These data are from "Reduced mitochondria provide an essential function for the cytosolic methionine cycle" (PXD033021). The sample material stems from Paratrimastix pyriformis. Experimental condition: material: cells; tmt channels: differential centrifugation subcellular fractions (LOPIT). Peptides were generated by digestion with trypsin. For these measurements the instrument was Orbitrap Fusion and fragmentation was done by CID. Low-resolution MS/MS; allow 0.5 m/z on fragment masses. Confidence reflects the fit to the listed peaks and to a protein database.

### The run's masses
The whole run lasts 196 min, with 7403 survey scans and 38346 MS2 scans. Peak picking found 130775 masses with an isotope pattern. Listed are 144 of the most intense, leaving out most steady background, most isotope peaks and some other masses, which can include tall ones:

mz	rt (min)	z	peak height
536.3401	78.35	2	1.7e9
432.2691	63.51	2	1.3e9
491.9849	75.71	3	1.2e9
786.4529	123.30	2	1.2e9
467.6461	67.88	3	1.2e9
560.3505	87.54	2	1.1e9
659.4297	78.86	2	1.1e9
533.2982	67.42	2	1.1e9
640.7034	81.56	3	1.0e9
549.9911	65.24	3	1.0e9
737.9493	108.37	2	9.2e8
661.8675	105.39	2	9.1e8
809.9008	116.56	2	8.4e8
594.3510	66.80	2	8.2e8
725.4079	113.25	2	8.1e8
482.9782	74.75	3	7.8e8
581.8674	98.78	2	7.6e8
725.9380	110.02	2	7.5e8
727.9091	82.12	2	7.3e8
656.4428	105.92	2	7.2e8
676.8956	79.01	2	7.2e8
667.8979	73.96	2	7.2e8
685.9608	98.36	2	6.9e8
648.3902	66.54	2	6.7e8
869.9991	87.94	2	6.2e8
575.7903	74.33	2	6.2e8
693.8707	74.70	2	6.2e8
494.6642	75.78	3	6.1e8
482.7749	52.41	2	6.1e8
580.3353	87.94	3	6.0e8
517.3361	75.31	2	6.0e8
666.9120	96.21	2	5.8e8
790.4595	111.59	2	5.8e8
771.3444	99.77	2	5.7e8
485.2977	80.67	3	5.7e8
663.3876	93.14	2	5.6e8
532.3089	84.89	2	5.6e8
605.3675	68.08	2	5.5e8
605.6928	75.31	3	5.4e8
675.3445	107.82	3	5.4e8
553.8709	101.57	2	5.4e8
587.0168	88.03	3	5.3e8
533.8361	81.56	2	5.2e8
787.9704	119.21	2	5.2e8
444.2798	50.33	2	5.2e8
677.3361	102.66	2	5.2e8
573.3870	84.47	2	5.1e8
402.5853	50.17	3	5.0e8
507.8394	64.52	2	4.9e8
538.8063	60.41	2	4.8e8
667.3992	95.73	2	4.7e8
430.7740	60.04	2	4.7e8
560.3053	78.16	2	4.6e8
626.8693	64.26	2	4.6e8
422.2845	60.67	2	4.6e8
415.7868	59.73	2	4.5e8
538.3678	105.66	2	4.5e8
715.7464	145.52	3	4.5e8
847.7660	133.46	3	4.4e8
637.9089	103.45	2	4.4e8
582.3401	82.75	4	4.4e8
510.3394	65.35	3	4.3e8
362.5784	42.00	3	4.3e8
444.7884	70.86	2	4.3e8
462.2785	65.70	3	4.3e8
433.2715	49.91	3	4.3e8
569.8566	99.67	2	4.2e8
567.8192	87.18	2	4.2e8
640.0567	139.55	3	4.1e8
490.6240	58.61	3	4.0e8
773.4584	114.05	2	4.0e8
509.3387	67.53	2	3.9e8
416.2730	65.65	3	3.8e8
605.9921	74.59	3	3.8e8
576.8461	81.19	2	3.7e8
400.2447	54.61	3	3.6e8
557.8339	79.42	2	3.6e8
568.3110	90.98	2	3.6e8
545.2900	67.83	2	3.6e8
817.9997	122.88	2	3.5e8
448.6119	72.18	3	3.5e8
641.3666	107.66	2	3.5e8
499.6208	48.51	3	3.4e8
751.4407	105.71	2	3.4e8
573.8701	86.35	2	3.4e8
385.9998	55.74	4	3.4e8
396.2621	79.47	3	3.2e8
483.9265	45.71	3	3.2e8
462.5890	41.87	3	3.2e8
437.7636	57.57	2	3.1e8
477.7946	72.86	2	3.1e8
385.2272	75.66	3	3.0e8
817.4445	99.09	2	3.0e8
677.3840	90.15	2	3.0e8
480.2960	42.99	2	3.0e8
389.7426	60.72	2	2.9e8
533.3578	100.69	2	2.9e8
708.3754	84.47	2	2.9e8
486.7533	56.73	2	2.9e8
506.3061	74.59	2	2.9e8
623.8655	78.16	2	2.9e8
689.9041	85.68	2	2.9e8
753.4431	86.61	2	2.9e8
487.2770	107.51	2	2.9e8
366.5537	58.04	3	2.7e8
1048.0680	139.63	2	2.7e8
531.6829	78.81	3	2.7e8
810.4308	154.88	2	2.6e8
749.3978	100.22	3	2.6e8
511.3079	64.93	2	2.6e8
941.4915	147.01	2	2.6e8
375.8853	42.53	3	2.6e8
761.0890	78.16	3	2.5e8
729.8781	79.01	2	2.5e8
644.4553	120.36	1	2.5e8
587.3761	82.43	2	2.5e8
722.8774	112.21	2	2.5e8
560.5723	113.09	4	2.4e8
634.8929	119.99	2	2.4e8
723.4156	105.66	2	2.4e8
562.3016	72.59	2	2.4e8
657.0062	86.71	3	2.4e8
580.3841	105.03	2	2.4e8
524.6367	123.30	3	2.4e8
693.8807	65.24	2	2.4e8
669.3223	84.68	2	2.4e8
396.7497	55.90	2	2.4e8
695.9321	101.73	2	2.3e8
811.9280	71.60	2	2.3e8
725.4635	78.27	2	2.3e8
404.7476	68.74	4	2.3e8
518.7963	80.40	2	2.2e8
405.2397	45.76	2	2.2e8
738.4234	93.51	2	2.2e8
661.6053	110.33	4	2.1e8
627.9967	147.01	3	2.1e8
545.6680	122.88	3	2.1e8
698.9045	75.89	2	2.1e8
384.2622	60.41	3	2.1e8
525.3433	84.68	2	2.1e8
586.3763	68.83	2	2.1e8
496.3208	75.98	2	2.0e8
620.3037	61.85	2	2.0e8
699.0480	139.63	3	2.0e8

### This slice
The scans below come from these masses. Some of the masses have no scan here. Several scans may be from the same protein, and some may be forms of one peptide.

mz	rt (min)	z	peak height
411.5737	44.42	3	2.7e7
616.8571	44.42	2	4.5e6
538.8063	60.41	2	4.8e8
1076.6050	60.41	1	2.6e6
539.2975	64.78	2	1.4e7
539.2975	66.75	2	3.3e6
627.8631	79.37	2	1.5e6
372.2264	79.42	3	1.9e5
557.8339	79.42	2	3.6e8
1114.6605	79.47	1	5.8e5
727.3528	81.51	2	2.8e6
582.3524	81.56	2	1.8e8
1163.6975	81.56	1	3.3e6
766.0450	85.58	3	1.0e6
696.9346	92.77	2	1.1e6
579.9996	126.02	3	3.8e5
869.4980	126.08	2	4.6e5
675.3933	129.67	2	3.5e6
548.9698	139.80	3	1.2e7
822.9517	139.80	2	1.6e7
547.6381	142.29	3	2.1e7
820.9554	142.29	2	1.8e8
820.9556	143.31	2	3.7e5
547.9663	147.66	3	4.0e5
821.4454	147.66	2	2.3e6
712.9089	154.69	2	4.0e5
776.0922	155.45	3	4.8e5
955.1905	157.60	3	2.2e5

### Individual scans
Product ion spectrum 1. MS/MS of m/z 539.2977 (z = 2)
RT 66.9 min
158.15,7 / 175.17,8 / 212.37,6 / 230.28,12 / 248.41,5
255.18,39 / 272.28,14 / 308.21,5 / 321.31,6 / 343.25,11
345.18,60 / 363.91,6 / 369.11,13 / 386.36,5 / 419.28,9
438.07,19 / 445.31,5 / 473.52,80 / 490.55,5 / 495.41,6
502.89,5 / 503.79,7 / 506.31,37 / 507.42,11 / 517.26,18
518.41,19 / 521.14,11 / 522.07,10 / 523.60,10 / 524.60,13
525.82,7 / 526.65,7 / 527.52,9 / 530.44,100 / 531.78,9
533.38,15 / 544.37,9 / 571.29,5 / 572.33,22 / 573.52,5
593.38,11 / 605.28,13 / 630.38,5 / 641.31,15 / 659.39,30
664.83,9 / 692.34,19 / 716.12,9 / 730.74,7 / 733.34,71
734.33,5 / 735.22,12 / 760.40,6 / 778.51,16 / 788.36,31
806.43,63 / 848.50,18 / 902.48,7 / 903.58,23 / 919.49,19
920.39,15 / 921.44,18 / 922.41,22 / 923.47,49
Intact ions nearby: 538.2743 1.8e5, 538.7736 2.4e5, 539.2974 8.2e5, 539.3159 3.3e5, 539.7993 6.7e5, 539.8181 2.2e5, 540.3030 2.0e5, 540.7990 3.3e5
Top hit: [+229.1629]-N[+0.9840]QVSFPR
Match confidence: 98%
Protein: Ribosomal protein L15 (PAPYR_7334, A0ABQ8UDB3)
Explained peaks:
* 158.15 = y1-NH3
* 175.17 = y1
* 255.18 = y2-NH3
* 272.28 = y2
* 345.18 = b1
* 419.28 = y3
* 445.31 = a2
* 506.31 = y4
* 507.42 = y4 isotope
* 530.44 = parent-H2O++
* 544.37 = a3
* 572.33 = b3
* 573.52 = b3 isotope
* 605.28 = y5
* 641.31 = b4-H2O
* 659.39 = b4
* 733.34 = y6
* 734.33 = y6 isotope
* 778.51 = a5
* 788.36 = b5-H2O
* 806.43 = b5
* 903.58 = b6

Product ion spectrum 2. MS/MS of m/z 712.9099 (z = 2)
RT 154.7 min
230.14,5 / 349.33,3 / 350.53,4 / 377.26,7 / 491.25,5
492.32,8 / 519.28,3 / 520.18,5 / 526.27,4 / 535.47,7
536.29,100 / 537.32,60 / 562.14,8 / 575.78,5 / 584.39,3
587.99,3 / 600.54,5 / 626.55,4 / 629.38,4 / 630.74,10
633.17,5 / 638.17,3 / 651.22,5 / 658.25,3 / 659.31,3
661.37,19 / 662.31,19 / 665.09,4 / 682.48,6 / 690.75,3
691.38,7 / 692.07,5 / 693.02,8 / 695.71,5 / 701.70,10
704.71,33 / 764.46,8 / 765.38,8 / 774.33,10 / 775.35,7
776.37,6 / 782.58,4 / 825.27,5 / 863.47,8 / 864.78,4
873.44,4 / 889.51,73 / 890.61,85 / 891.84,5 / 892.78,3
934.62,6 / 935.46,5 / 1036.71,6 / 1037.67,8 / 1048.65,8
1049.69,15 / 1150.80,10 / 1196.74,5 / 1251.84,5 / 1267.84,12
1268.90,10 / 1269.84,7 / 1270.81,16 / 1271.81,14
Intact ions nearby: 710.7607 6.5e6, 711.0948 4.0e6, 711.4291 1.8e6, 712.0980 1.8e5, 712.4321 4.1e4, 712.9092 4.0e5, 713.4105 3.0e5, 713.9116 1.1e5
Top hit: [+229.1629]-FNAVLDFLTR
Match confidence: 99%
Protein: Myb-like domain-containing protein (PAPYR_1903, A0ABQ8UVJ3)
Explained peaks:
* 349.33 = a1
* 377.26 = b1
* 491.25 = b2
* 519.28 = y4-NH3
* 536.29 = y4
* 562.14 = b3
* 661.37 = b4
* 704.71 = parent-NH3++
* 764.46 = y6
* 774.33 = b5
* 863.47 = y7
* 889.51 = b6
* 934.62 = y8
* 1048.65 = y9

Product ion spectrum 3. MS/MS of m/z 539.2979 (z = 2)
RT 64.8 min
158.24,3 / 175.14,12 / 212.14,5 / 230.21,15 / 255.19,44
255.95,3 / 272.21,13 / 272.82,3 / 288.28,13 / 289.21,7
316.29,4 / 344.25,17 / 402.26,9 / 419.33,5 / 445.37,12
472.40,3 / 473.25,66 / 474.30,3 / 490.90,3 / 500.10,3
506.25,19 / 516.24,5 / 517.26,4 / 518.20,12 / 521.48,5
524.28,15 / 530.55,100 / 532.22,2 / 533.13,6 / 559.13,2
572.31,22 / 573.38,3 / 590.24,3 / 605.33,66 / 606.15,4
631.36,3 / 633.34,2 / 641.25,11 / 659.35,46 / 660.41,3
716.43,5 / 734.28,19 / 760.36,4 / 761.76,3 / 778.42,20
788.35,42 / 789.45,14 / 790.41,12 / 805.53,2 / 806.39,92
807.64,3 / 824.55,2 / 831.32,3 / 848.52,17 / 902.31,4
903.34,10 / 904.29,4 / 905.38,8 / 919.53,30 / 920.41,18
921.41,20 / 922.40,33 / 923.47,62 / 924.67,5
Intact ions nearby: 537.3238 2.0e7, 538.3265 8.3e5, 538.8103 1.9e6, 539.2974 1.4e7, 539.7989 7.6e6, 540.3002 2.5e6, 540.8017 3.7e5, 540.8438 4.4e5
Same precursor as scan 1, but 2 min earlier. A modification may sit on another residue here, which would move the fragments between the two sites. Recurring here: that scan's b4, b5, b6, y1, y2, y3, y4 and y5.
Top hit: [+229.1629]-NQ[+0.9840]VSFPR
Match confidence: 99%
Protein: Ribosomal protein L15 (PAPYR_7334, A0ABQ8UDB3)
Explained peaks:
* 175.14 = y1
* 255.19 = y2-NH3
* 272.21 = y2
* 316.29 = a1
* 344.25 = b1
* 402.26 = y3-NH3
* 419.33 = y3
* 445.37 = a2
* 473.25 = b2
* 474.30 = b2 isotope
* 506.25 = y4
* 530.55 = parent-H2O++
* 572.31 = b3
* 573.38 = b3 isotope
* 605.33 = y5
* 606.15 = y5 isotope
* 631.36 = a4
* 641.25 = b4-H2O
* 659.35 = b4
* 660.41 = b4 isotope
* 716.43 = y6-H2O
* 734.28 = y6
* 778.42 = a5
* 788.35 = b5-H2O
* 789.45 = b5-H2O isotope
* 806.39 = b5
* 903.34 = b6
* 904.29 = b6 isotope

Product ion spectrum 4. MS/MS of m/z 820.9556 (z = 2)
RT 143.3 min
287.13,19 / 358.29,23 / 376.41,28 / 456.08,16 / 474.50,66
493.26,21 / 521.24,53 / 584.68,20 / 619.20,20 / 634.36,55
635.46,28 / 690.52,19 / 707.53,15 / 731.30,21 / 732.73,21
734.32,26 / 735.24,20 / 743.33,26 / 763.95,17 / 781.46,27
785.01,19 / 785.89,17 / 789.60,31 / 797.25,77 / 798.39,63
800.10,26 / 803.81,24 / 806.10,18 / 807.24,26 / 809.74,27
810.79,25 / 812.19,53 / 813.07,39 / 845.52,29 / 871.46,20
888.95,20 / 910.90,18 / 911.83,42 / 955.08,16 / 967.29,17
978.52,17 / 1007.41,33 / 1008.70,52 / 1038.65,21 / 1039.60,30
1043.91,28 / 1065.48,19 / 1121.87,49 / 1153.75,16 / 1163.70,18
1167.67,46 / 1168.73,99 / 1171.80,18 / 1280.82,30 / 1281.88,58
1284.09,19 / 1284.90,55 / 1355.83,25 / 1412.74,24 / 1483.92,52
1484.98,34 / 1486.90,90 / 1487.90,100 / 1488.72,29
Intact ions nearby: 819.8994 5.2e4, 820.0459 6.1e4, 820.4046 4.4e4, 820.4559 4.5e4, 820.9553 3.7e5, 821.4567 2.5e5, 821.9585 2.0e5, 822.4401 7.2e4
Top hit: [+229.1629]-GAYLYLQELWR
Match confidence: 99%
Protein: Ribosomal protein L15 (PAPYR_7334, A0ABQ8UDB3)
Explained peaks:
* 287.13 = b1
* 358.29 = b2
* 474.50 = y3
* 493.26 = a3
* 521.24 = b3
* 634.36 = b4
* 635.46 = b4 isotope
* 731.30 = y5
* 797.25 = b5
* 812.19 = parent-H2O++
* 1007.41 = y7
* 1038.65 = b7
* 1167.67 = b8
* 1280.82 = b9

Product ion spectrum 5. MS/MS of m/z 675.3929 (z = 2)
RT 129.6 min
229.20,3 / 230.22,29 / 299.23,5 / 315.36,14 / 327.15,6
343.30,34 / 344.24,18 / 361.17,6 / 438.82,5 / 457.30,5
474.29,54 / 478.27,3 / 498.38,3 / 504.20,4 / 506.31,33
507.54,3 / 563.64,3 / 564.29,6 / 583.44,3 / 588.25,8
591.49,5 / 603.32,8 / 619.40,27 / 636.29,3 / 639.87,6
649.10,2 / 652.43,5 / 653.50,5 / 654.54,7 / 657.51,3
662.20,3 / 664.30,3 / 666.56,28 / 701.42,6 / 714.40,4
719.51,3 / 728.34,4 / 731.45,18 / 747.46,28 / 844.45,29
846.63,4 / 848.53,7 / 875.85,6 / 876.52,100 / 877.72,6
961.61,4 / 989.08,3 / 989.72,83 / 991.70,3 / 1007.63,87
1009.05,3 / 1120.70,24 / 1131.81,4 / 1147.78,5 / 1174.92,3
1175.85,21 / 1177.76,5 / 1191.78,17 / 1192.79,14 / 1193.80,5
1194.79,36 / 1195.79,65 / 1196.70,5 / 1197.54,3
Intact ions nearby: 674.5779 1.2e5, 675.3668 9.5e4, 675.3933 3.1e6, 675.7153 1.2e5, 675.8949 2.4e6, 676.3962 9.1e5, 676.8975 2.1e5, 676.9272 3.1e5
Compared with scan 4, this peptide measures about 291.13 Da lighter. Recurring here: that scan's y3, y5 and y7. Shifted by that mass: that scan's b4 to 343.30 (b1 here), b5 to 506.31 (b2 here), b7 to 747.46 (b4 here), b8 to 876.52 (b5 here), b9 to 989.72 (b6 here).
Top hit: [+229.1629]-LYLQELWR
Match confidence: 99%
Protein: Ribosomal protein L15 (PAPYR_7334, A0ABQ8UDB3)
Explained peaks:
* 315.36 = a1
* 343.30 = b1
* 361.17 = y2
* 457.30 = y3-NH3
* 474.29 = y3
* 478.27 = a2
* 506.31 = b2
* 591.49 = a3
* 603.32 = y4
* 619.40 = b3
* 666.56 = parent-H2O++
* 714.40 = y5-NH3
* 719.51 = a4
* 731.45 = y5
* 747.46 = b4
* 844.45 = y6
* 848.53 = a5
* 876.52 = b5
* 961.61 = a6
* 989.72 = b6
* 1007.63 = y7
* 1175.85 = b7

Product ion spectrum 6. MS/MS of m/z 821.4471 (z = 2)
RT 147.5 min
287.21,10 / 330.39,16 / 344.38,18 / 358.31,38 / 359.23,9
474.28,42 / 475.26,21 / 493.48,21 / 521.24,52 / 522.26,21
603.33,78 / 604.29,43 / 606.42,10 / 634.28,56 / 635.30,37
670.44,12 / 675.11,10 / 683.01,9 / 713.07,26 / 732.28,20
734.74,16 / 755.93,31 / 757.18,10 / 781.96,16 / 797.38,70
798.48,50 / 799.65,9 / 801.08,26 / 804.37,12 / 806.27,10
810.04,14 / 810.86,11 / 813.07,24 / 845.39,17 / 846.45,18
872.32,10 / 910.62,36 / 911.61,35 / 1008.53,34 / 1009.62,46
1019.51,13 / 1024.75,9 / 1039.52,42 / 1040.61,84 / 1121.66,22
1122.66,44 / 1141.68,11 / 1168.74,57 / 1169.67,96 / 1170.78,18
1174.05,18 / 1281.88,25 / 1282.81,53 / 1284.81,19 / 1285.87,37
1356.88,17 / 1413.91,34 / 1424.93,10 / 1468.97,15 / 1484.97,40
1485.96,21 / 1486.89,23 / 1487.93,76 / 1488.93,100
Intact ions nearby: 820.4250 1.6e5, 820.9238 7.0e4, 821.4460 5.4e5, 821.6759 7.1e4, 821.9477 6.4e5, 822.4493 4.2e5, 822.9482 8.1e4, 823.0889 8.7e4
Relative to scan 4, the neutral mass is about 0.98 Da heavier. The peaks in common include that scan's b1, b2, b3, b4, b5 and y3.
Top hit: [+229.1629]-GAYLYLQ[+0.9840]ELWR
Match confidence: 99%
Protein: Ribosomal protein L15 (PAPYR_7334, A0ABQ8UDB3)
Explained peaks:
* 287.21 = b1
* 330.39 = a2
* 358.31 = b2
* 359.23 = b2 isotope
* 474.28 = y3
* 493.48 = a3
* 521.24 = b3
* 522.26 = b3 isotope
* 603.33 = y4
* 606.42 = a4
* 634.28 = b4
* 732.28 = y5
* 797.38 = b5
* 845.39 = y6
* 910.62 = b6
* 1008.53 = y7
* 1039.52 = b7
* 1121.66 = y8
* 1168.74 = b8
* 1281.88 = b9
* 1284.81 = y9

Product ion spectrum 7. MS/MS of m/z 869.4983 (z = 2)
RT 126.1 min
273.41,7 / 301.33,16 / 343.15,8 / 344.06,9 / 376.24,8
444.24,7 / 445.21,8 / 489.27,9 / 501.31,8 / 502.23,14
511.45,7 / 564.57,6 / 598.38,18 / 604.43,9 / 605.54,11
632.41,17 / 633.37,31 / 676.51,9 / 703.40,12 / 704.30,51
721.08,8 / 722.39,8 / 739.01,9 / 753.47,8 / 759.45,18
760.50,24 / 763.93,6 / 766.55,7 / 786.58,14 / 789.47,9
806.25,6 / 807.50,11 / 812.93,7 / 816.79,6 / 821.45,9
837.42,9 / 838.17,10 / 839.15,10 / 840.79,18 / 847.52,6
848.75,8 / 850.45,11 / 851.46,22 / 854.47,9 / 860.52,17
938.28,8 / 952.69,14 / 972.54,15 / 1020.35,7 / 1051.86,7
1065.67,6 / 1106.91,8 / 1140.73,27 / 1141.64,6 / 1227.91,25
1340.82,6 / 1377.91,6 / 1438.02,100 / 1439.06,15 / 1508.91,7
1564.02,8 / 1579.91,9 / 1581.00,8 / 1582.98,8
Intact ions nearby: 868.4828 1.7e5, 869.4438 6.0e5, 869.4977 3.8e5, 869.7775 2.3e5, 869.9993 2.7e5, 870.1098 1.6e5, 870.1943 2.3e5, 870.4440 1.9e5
Top hit: [+229.1629]-APISPAGELALGAWR
Match confidence: 99%
Protein: Myb-like domain-containing protein (PAPYR_1903, A0ABQ8UVJ3)
Explained peaks:
* 273.41 = a1
* 301.33 = b1
* 343.15 = y2-H2O
* 489.27 = y4
* 511.45 = b3
* 598.38 = b4
* 605.54 = y12-H2O++
* 766.55 = b6
* 786.58 = y7
* 860.52 = parent-H2O++
* 952.69 = b8
* 972.54 = y9
* 1065.67 = b9
* 1140.73 = y11
* 1141.64 = y11 isotope
* 1227.91 = y12
* 1340.82 = y13
* 1377.91 = b13
* 1438.02 = y14
* 1439.06 = y14 isotope
* 1564.02 = b14

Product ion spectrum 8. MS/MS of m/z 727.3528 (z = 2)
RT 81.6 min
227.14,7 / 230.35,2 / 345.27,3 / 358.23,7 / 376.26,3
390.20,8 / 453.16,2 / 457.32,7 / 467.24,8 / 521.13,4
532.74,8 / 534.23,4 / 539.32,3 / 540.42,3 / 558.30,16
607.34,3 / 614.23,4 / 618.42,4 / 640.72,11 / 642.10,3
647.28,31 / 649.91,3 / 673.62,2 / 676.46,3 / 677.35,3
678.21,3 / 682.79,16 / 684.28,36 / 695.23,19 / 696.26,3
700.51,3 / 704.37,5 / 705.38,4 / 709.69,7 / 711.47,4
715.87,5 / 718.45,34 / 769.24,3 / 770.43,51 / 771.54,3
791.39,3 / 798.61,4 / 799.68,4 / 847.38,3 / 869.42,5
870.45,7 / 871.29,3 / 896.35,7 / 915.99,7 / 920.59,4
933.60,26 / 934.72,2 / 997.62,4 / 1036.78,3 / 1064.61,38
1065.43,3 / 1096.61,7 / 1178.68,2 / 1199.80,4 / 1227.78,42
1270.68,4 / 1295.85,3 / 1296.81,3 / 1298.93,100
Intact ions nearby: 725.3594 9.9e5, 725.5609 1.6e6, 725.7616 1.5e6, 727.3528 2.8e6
Top hit: [+229.1629]-QVTPDYMYAH
Match confidence: 99%
Protein: AP-2 complex subunit alpha-1 (PAPYR_3269, A0ABQ8USV9)
Explained peaks:
* 227.14 = y2
* 358.23 = b1
* 390.20 = y3
* 457.32 = b2
* 521.13 = y4
* 558.30 = b3
* 684.28 = y5
* 718.45 = parent-H2O++
* 770.43 = b5
* 771.54 = b5 isotope
* 896.35 = y7
* 933.60 = b6
* 934.72 = b6 isotope
* 1064.61 = b7
* 1065.43 = b7 isotope
* 1096.61 = y9
* 1227.78 = b8
* 1270.68 = a9

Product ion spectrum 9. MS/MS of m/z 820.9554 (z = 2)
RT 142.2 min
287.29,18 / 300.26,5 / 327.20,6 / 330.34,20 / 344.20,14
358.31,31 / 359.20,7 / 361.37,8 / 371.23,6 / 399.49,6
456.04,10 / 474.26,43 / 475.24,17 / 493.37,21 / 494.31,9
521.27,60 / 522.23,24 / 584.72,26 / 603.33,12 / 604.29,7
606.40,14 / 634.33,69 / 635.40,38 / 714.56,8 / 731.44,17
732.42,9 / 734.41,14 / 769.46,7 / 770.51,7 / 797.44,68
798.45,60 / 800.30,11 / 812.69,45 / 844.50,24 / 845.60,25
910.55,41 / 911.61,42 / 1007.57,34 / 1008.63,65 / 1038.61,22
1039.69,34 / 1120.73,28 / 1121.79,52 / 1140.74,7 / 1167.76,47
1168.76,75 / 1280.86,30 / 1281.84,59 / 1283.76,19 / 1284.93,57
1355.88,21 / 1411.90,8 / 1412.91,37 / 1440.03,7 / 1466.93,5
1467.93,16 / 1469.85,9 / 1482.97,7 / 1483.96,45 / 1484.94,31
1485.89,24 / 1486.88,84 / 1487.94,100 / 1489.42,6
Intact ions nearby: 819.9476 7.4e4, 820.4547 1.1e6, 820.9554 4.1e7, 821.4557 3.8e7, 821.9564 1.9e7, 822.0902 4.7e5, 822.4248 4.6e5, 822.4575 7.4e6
The same precursor as scan 4. The peaks in common include that scan's b4, b5, b7, b8, b9, y3, y5 and y7.
Top hit: [+229.1629]-GAYLYLQELWR
Match confidence: 99%
Protein: Ribosomal protein L15 (PAPYR_7334, A0ABQ8UDB3)
Explained peaks:
* 287.29 = b1
* 330.34 = a2
* 344.20 = y2-NH3
* 358.31 = b2
* 359.20 = b2 isotope
* 361.37 = y2
* 474.26 = y3
* 475.24 = y3 isotope
* 493.37 = a3
* 521.27 = b3
* 522.23 = b3 isotope
* 603.33 = y4
* 606.40 = a4
* 634.33 = b4
* 635.40 = b4 isotope
* 731.44 = y5
* 732.42 = y5 isotope
* 769.46 = a5
* 797.44 = b5
* 844.50 = y6
* 910.55 = b6
* 1007.57 = y7
* 1038.61 = b7
* 1120.73 = y8
* 1167.76 = b8
* 1280.86 = b9
* 1283.76 = y9
* 1466.93 = b10

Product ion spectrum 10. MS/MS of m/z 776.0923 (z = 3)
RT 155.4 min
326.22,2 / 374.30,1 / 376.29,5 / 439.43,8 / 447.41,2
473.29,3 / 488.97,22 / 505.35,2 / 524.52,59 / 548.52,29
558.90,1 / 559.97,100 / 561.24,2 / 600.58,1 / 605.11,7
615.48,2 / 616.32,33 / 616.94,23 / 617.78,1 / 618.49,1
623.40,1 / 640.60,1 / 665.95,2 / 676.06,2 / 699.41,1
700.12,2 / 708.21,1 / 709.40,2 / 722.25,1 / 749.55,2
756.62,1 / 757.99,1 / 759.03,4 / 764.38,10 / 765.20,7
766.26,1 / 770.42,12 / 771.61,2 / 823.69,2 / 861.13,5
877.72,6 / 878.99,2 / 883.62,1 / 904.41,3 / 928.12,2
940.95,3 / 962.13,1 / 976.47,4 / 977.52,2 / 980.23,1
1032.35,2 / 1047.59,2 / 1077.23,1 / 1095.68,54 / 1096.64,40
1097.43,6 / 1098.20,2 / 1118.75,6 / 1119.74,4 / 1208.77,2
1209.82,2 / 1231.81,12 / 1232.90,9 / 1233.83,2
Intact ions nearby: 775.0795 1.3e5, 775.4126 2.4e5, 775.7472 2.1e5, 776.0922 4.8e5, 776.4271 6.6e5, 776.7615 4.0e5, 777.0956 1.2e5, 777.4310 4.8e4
Top hit: [+229.1629]-GSFAGDLVAALPDLPAEVAQR
Match confidence: 99%
Protein: Myb-like domain-containing protein (PAPYR_1903, A0ABQ8UVJ3)
Explained peaks:
* 439.43 = b7++
* 473.29 = y4
* 488.97 = b8++
* 524.52 = b9++
* 548.52 = y10++
* 559.97 = b10++
* 605.11 = y11++
* 616.32 = b11++
* 764.38 = b6
* 770.42 = y7
* 771.61 = y7 isotope
* 877.72 = b7
* 976.47 = b8
* 977.52 = b8 isotope
* 1095.68 = y10
* 1096.64 = y10 isotope
* 1118.75 = b10
* 1119.74 = b10 isotope
* 1231.81 = b11
* 1232.90 = b11 isotope

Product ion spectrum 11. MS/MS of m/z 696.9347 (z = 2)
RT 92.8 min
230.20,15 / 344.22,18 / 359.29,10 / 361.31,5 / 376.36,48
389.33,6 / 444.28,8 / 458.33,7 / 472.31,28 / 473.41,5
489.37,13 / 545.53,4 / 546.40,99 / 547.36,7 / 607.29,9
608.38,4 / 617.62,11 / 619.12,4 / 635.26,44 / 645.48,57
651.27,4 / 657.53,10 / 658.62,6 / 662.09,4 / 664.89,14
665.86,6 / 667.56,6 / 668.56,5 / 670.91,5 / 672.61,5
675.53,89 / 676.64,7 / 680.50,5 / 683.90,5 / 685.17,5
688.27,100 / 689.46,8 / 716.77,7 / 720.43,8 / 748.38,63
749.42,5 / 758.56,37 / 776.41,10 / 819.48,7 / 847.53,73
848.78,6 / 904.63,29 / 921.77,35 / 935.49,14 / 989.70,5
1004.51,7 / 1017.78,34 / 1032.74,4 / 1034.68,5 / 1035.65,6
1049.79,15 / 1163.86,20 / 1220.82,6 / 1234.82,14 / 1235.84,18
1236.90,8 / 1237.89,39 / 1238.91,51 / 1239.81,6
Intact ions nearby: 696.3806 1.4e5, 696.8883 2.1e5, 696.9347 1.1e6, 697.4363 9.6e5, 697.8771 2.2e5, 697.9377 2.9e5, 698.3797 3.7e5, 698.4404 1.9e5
Top hit: [+229.1629]-NQYLVGIK[+229.1629]
Match confidence: 99%
Protein: Ribosomal protein L15 (PAPYR_7334, A0ABQ8UDB3)
Explained peaks:
* 344.22 = b1
* 359.29 = y1-NH3
* 376.36 = y1
* 444.28 = a2
* 472.31 = b2
* 473.41 = b2 isotope
* 489.37 = y2
* 546.40 = y3
* 547.36 = y3 isotope
* 607.29 = a3
* 635.26 = b3
* 645.48 = y4
* 688.27 = parent-H2O++
* 720.43 = a4
* 748.38 = b4
* 749.42 = b4 isotope
* 758.56 = y5
* 819.48 = a5
* 847.53 = b5
* 904.63 = b6 or y6-NH3
* 921.77 = y6
* 989.70 = a7
* 1032.74 = y7-NH3
* 1049.79 = y7

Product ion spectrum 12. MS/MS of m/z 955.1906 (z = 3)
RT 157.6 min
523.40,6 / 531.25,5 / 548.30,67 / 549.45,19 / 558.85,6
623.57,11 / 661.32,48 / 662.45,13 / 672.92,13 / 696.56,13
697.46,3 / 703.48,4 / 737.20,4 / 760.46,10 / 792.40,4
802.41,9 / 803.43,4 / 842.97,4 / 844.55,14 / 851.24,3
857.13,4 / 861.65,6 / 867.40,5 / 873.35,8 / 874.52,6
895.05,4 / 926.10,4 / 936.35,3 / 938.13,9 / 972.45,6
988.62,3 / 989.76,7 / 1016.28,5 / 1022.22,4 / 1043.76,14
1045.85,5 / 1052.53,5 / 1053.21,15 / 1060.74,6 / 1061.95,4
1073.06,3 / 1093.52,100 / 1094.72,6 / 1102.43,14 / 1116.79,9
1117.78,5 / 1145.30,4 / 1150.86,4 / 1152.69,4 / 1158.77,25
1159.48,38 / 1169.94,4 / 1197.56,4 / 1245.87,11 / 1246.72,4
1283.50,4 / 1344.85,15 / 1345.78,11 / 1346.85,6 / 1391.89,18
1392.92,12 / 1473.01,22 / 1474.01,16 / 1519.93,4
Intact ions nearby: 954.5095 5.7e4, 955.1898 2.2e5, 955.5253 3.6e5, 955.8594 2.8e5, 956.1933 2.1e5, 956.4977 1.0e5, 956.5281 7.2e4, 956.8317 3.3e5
Top hit: [+229.1629]-VVQFVAN[+0.9840]GAEVQPYAAQTVLPYLR
Match confidence: 90%
Protein: AP-2 complex subunit alpha-1 (PAPYR_3269, A0ABQ8USV9)
Explained peaks:
* 548.30 = y4
* 549.45 = y4 isotope
* 623.57 = b10++
* 661.32 = y5
* 662.45 = y5 isotope
* 696.56 = y12++
* 703.48 = b4
* 737.20 = b12++
* 760.46 = y6 or y13++
* 802.41 = b5
* 803.43 = b5 isotope
* 844.55 = y7-NH3
* 861.65 = y7
* 938.13 = b16++
* 988.62 = b7
* 989.76 = y8
* 1043.76 = b18-H2O++ or y9-NH3
* 1045.85 = b8
* 1060.74 = y9
* 1093.52 = b19-H2O++
* 1102.43 = b19++
* 1116.79 = b9
* 1117.78 = b9 isotope
* 1158.77 = b20++
* 1245.87 = b10
* 1246.72 = b10 isotope
* 1344.85 = b11
* 1345.78 = b11 isotope
* 1391.89 = y12
* 1392.92 = y12 isotope
* 1473.01 = b12
* 1474.01 = b12 isotope
* 1519.93 = y13

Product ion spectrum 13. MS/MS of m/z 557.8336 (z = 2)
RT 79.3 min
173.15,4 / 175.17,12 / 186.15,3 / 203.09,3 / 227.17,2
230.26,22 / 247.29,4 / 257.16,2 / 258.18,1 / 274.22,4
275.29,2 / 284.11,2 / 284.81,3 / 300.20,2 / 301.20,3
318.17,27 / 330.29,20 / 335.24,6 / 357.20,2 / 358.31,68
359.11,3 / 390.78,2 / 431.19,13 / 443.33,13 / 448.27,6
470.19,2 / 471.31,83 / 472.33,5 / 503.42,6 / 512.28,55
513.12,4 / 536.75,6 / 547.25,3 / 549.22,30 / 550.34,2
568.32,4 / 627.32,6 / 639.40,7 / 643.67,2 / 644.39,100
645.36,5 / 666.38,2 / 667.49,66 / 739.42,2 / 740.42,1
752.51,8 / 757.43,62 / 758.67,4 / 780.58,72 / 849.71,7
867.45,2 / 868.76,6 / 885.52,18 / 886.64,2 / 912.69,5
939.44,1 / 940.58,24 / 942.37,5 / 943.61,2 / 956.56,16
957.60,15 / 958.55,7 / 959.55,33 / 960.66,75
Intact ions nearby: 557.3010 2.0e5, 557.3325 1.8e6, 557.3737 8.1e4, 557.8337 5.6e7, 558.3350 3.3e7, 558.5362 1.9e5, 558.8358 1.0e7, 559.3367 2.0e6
Top hit: [+229.1629]-QLPVIC[+57.0215]R
Match confidence: 95%
Protein: Ribosomal protein L15 (PAPYR_7334, A0ABQ8UDB3)
Explained peaks:
* 175.17 = y1
* 274.22 = y4++
* 318.17 = y2-NH3
* 330.29 = a1
* 335.24 = y2
* 358.31 = b1
* 431.19 = y3-NH3
* 443.33 = a2
* 448.27 = y3
* 471.31 = b2
* 472.33 = b2 isotope
* 547.25 = y4
* 568.32 = b3
* 627.32 = y5-NH3
* 644.39 = y5
* 645.36 = y5 isotope
* 667.49 = b4
* 739.42 = y6-H2O
* 752.51 = a5
* 757.43 = y6
* 780.58 = b5
* 940.58 = b6

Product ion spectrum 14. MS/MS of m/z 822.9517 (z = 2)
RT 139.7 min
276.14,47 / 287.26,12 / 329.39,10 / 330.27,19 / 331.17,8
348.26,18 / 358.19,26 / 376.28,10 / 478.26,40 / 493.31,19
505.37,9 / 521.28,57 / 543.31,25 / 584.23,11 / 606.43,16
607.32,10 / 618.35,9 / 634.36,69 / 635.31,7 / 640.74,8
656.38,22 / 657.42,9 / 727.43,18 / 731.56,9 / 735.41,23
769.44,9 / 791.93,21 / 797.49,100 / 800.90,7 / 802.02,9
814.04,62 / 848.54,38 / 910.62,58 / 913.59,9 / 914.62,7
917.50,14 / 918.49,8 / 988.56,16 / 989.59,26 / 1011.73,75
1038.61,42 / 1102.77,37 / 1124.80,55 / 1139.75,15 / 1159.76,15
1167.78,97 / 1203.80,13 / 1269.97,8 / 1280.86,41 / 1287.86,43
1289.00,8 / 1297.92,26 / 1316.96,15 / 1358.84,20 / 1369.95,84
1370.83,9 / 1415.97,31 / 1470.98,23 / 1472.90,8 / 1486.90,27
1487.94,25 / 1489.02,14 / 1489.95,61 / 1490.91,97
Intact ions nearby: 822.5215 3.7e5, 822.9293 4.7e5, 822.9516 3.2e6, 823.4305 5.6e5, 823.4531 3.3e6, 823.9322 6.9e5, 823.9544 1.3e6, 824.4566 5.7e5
Relative to scan 4, the neutral mass is about 3.99 Da heavier. The peaks in common include scan 4's b1, b2, b3, b4, b5, b7, b8 and b9. Moved by the same mass: that scan's y3 to 478.26, y5 to 735.41, y7 to 1011.73.
Top hit: [+229.1629]-GAYLYLQELW[+3.9949]R
Match confidence: 90%
Protein: Ribosomal protein L15 (PAPYR_7334, A0ABQ8UDB3)
Explained peaks:
* 287.26 = b1
* 330.27 = a2
* 348.26 = y2-NH3
* 358.19 = b2
* 478.26 = y3
* 493.31 = a3
* 521.28 = b3
* 606.43 = a4
* 634.36 = b4
* 635.31 = b4 isotope
* 735.41 = y5
* 797.49 = b5
* 814.04 = parent-H2O++
* 848.54 = y6
* 910.62 = b6
* 1011.73 = y7
* 1038.61 = b7
* 1124.80 = y8
* 1139.75 = a8
* 1167.78 = b8
* 1280.86 = b9
* 1287.86 = y9
* 1289.00 = y9 isotope
* 1358.84 = y10
* 1470.98 = b10

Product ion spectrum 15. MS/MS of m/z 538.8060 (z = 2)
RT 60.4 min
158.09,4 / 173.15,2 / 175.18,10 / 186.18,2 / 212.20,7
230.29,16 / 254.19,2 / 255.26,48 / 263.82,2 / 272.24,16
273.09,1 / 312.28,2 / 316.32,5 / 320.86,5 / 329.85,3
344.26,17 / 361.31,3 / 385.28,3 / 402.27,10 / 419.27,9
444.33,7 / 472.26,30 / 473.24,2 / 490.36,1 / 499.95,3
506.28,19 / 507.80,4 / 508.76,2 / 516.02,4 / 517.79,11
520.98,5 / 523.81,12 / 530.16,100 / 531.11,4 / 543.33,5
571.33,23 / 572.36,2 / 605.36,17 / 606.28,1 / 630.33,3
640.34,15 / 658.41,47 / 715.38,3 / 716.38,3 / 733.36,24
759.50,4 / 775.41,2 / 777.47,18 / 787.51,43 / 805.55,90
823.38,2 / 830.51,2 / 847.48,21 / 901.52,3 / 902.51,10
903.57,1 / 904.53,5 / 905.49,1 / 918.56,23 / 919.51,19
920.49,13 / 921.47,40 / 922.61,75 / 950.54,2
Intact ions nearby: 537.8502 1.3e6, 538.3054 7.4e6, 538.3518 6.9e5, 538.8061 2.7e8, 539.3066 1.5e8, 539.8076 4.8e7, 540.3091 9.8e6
Relative to scan 1, this peptide measures about 0.98 Da lighter. Recurring here: that scan's y1, y2, y3, y4, y5 and y6.
Top hit: [+229.1629]-NQVSFPR
Match confidence: 99%
Protein: Ribosomal protein L15 (PAPYR_7334, A0ABQ8UDB3)
Explained peaks:
* 158.09 = y1-NH3
* 175.18 = y1
* 254.19 = y2-H2O
* 272.24 = y2
* 316.32 = a1
* 344.26 = b1
* 402.27 = y3-NH3
* 419.27 = y3
* 444.33 = a2
* 472.26 = b2
* 473.24 = b2 isotope
* 506.28 = y4
* 530.16 = parent-H2O++
* 543.33 = a3
* 571.33 = b3
* 572.36 = b3 isotope
* 605.36 = y5
* 606.28 = y5 isotope
* 630.33 = a4
* 640.34 = b4-H2O
* 658.41 = b4
* 715.38 = y6-H2O
* 733.36 = y6
* 777.47 = a5
* 787.51 = b5-H2O
* 805.55 = b5
* 902.51 = b6
* 903.57 = b6 isotope

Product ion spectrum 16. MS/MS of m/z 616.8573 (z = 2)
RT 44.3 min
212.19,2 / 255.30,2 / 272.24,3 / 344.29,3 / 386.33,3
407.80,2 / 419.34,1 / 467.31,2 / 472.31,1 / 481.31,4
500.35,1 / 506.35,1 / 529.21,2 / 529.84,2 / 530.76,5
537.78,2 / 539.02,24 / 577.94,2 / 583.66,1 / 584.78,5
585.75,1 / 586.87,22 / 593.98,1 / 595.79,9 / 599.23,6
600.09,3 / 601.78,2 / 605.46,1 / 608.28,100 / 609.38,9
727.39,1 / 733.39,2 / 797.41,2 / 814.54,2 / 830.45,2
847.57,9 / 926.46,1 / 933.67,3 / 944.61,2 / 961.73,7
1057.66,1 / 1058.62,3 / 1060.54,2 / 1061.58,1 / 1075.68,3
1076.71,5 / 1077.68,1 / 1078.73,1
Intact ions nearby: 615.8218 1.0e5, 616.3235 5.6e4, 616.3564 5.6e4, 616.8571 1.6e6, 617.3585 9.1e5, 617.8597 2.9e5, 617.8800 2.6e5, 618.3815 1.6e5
Relative to scan 15, the neutral mass is about 156.10 Da heavier. The peaks in common include scan 15's y2, y3 and y6. Moved by the same mass: scan 15's b4 to 814.54 (b5 here), b5 to 961.73 (b6 here), b6 to 1058.62 (b7 here).
Top hit: [+229.1629]-RNQVSFPR
Match confidence: 99%
Protein: Ribosomal protein L15 (PAPYR_7334, A0ABQ8UDB3)
Explained peaks:
* 255.30 = y2-NH3
* 272.24 = y2
* 386.33 = b1
* 419.34 = y3
* 481.31 = b6++
* 529.84 = b7++
* 608.28 = parent-H2O++
* 733.39 = y6
* 814.54 = b5
* 847.57 = y7
* 933.67 = a6
* 944.61 = b6-NH3
* 961.73 = b6
* 1058.62 = b7

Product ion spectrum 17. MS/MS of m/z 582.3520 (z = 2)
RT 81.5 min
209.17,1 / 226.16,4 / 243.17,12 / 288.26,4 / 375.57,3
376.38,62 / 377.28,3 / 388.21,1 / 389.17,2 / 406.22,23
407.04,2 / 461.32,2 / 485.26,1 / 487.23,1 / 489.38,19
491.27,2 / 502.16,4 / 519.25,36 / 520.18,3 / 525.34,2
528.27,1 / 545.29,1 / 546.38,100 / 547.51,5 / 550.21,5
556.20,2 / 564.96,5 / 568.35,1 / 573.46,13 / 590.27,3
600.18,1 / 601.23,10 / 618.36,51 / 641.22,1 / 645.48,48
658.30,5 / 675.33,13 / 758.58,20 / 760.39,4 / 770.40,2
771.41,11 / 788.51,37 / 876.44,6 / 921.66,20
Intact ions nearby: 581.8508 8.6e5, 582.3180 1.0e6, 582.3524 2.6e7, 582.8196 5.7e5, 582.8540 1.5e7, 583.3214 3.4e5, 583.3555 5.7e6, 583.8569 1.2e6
Compared with scan 11, this peptide measures about 229.17 Da lighter. Recurring here: that scan's y1, y2, y3, y4, y5 and y6. Shifted by that mass: that scan's b2 to 243.17, b3 to 406.22, b4 to 519.25, b5 to 618.36.
Top hit: NQYLVGIK[+229.1629]
Match confidence: 99%
Protein: Ribosomal protein L15 (PAPYR_7334, A0ABQ8UDB3)
Explained peaks:
* 226.16 = b2-NH3
* 243.17 = b2
* 376.38 = y1
* 377.28 = y1 isotope
* 388.21 = b3-H2O
* 389.17 = b3-NH3
* 406.22 = b3
* 407.04 = b3 isotope
* 461.32 = y6++
* 489.38 = y2
* 491.27 = a4
* 502.16 = b4-NH3
* 519.25 = b4
* 520.18 = b4 isotope
* 546.38 = y3
* 547.51 = y3 isotope
* 573.46 = parent-H2O++
* 590.27 = a5
* 601.23 = b5-NH3
* 618.36 = b5
* 645.48 = y4
* 658.30 = b6-NH3
* 675.33 = b6
* 758.58 = y5
* 760.39 = a7
* 771.41 = b7-NH3
* 788.51 = b7
* 921.66 = y6

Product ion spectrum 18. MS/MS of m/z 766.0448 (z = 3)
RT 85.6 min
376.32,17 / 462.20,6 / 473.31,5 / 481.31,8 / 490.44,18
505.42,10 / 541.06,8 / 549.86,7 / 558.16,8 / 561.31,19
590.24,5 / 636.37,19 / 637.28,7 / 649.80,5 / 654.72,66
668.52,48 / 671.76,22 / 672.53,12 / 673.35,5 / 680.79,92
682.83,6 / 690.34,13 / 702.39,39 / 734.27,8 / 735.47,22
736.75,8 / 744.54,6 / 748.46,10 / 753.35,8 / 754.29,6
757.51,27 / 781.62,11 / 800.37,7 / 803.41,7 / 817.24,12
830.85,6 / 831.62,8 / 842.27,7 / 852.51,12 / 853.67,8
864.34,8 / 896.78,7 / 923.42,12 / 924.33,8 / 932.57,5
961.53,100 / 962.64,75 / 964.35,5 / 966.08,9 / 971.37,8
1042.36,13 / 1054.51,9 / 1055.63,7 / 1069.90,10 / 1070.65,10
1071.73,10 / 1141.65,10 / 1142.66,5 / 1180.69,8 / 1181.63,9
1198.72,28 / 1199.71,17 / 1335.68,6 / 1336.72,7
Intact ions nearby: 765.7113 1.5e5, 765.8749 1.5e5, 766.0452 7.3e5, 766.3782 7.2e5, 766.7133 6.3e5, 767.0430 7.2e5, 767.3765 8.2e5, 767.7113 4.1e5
Top hit: [+229.1629]-AC[+57.0215]EYVAMSGHPEVMEK[+229.1629]
Match confidence: 99%
Protein: AP-2 complex subunit alpha-1 (PAPYR_3269, A0ABQ8USV9)
Explained peaks:
* 376.32 = y1
* 481.31 = y6++
* 505.42 = y2
* 549.86 = y7++
* 590.24 = b3
* 636.37 = y3
* 637.28 = y3 isotope
* 668.52 = b10++
* 735.47 = y4
* 753.35 = b4
* 781.62 = b12++
* 830.85 = b13++
* 852.51 = b5
* 853.67 = b5 isotope
* 923.42 = b6
* 924.33 = b6 isotope
* 961.53 = y6
* 962.64 = y6 isotope
* 1054.51 = b7
* 1055.63 = b7 isotope
* 1141.65 = b8
* 1142.66 = b8 isotope
* 1198.72 = b9
* 1199.71 = b9 isotope
* 1335.68 = b10

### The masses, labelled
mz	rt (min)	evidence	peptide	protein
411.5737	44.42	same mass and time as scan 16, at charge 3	[+229.1629]-RNQVSFPR	Ribosomal protein L15 (A0ABQ8UDB3)
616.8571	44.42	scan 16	[+229.1629]-RNQVSFPR	Ribosomal protein L15 (A0ABQ8UDB3)
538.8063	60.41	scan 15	[+229.1629]-NQVSFPR	Ribosomal protein L15 (A0ABQ8UDB3)
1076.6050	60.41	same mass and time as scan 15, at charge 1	[+229.1629]-NQVSFPR	Ribosomal protein L15 (A0ABQ8UDB3)
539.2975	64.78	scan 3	[+229.1629]-NQ[+0.9840]VSFPR	Ribosomal protein L15 (A0ABQ8UDB3)
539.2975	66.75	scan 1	[+229.1629]-N[+0.9840]QVSFPR	Ribosomal protein L15 (A0ABQ8UDB3)
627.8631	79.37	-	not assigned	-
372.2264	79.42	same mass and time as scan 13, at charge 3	[+229.1629]-QLPVIC[+57.0215]R	Ribosomal protein L15 (A0ABQ8UDB3)
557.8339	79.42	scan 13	[+229.1629]-QLPVIC[+57.0215]R	Ribosomal protein L15 (A0ABQ8UDB3)
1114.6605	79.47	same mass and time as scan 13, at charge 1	[+229.1629]-QLPVIC[+57.0215]R	Ribosomal protein L15 (A0ABQ8UDB3)
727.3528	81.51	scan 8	[+229.1629]-QVTPDYMYAH	AP-2 complex subunit alpha-1 (A0ABQ8USV9)
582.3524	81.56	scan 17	NQYLVGIK[+229.1629]	Ribosomal protein L15 (A0ABQ8UDB3)
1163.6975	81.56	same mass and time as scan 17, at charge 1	NQYLVGIK[+229.1629]	Ribosomal protein L15 (A0ABQ8UDB3)
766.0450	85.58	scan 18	[+229.1629]-AC[+57.0215]EYVAMSGHPEVMEK[+229.1629]	AP-2 complex subunit alpha-1 (A0ABQ8USV9)
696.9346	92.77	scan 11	[+229.1629]-NQYLVGIK[+229.1629]	Ribosomal protein L15 (A0ABQ8UDB3)
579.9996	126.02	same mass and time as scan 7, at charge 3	[+229.1629]-APISPAGELALGAWR	Myb-like domain-containing protein (A0ABQ8UVJ3)
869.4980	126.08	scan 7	[+229.1629]-APISPAGELALGAWR	Myb-like domain-containing protein (A0ABQ8UVJ3)
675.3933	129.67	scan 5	[+229.1629]-LYLQELWR	Ribosomal protein L15 (A0ABQ8UDB3)
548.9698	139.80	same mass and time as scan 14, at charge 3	[+229.1629]-GAYLYLQELW[+3.9949]R	Ribosomal protein L15 (A0ABQ8UDB3)
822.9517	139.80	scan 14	[+229.1629]-GAYLYLQELW[+3.9949]R	Ribosomal protein L15 (A0ABQ8UDB3)
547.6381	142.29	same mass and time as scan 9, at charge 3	[+229.1629]-GAYLYLQELWR	Ribosomal protein L15 (A0ABQ8UDB3)
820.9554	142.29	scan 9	[+229.1629]-GAYLYLQELWR	Ribosomal protein L15 (A0ABQ8UDB3)
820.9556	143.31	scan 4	[+229.1629]-GAYLYLQELWR	Ribosomal protein L15 (A0ABQ8UDB3)
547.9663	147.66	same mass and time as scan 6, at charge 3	[+229.1629]-GAYLYLQ[+0.9840]ELWR	Ribosomal protein L15 (A0ABQ8UDB3)
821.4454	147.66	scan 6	[+229.1629]-GAYLYLQ[+0.9840]ELWR	Ribosomal protein L15 (A0ABQ8UDB3)
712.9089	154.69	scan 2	[+229.1629]-FNAVLDFLTR	Myb-like domain-containing protein (A0ABQ8UVJ3)
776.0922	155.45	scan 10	[+229.1629]-GSFAGDLVAALPDLPAEVAQR	Myb-like domain-containing protein (A0ABQ8UVJ3)
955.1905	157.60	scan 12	[+229.1629]-VVQFVAN[+0.9840]GAEVQPYAAQTVLPYLR	AP-2 complex subunit alpha-1 (A0ABQ8USV9)

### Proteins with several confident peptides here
- Scans 1, 3, 4, 5, 6, 9, 11, 13, 14, 15, 16 and 17: 6 peptides of Ribosomal protein L15 (PAPYR_7334, A0ABQ8UDB3). These scans cover residues 2-12, 32-38, 84-91 and 193-200 of its 202 residues.
- Scans 2, 7 and 10: 3 peptides of Myb-like domain-containing protein (PAPYR_1903, A0ABQ8UVJ3). These scans cover residues 1213-1222, 1484-1498 and 2503-2523 of its 2915 residues.
- Scans 8, 12 and 18: 3 peptides of AP-2 complex subunit alpha-1 (PAPYR_3269, A0ABQ8USV9). These scans cover residues 237-246, 453-476 and 560-575 of its 2134 residues.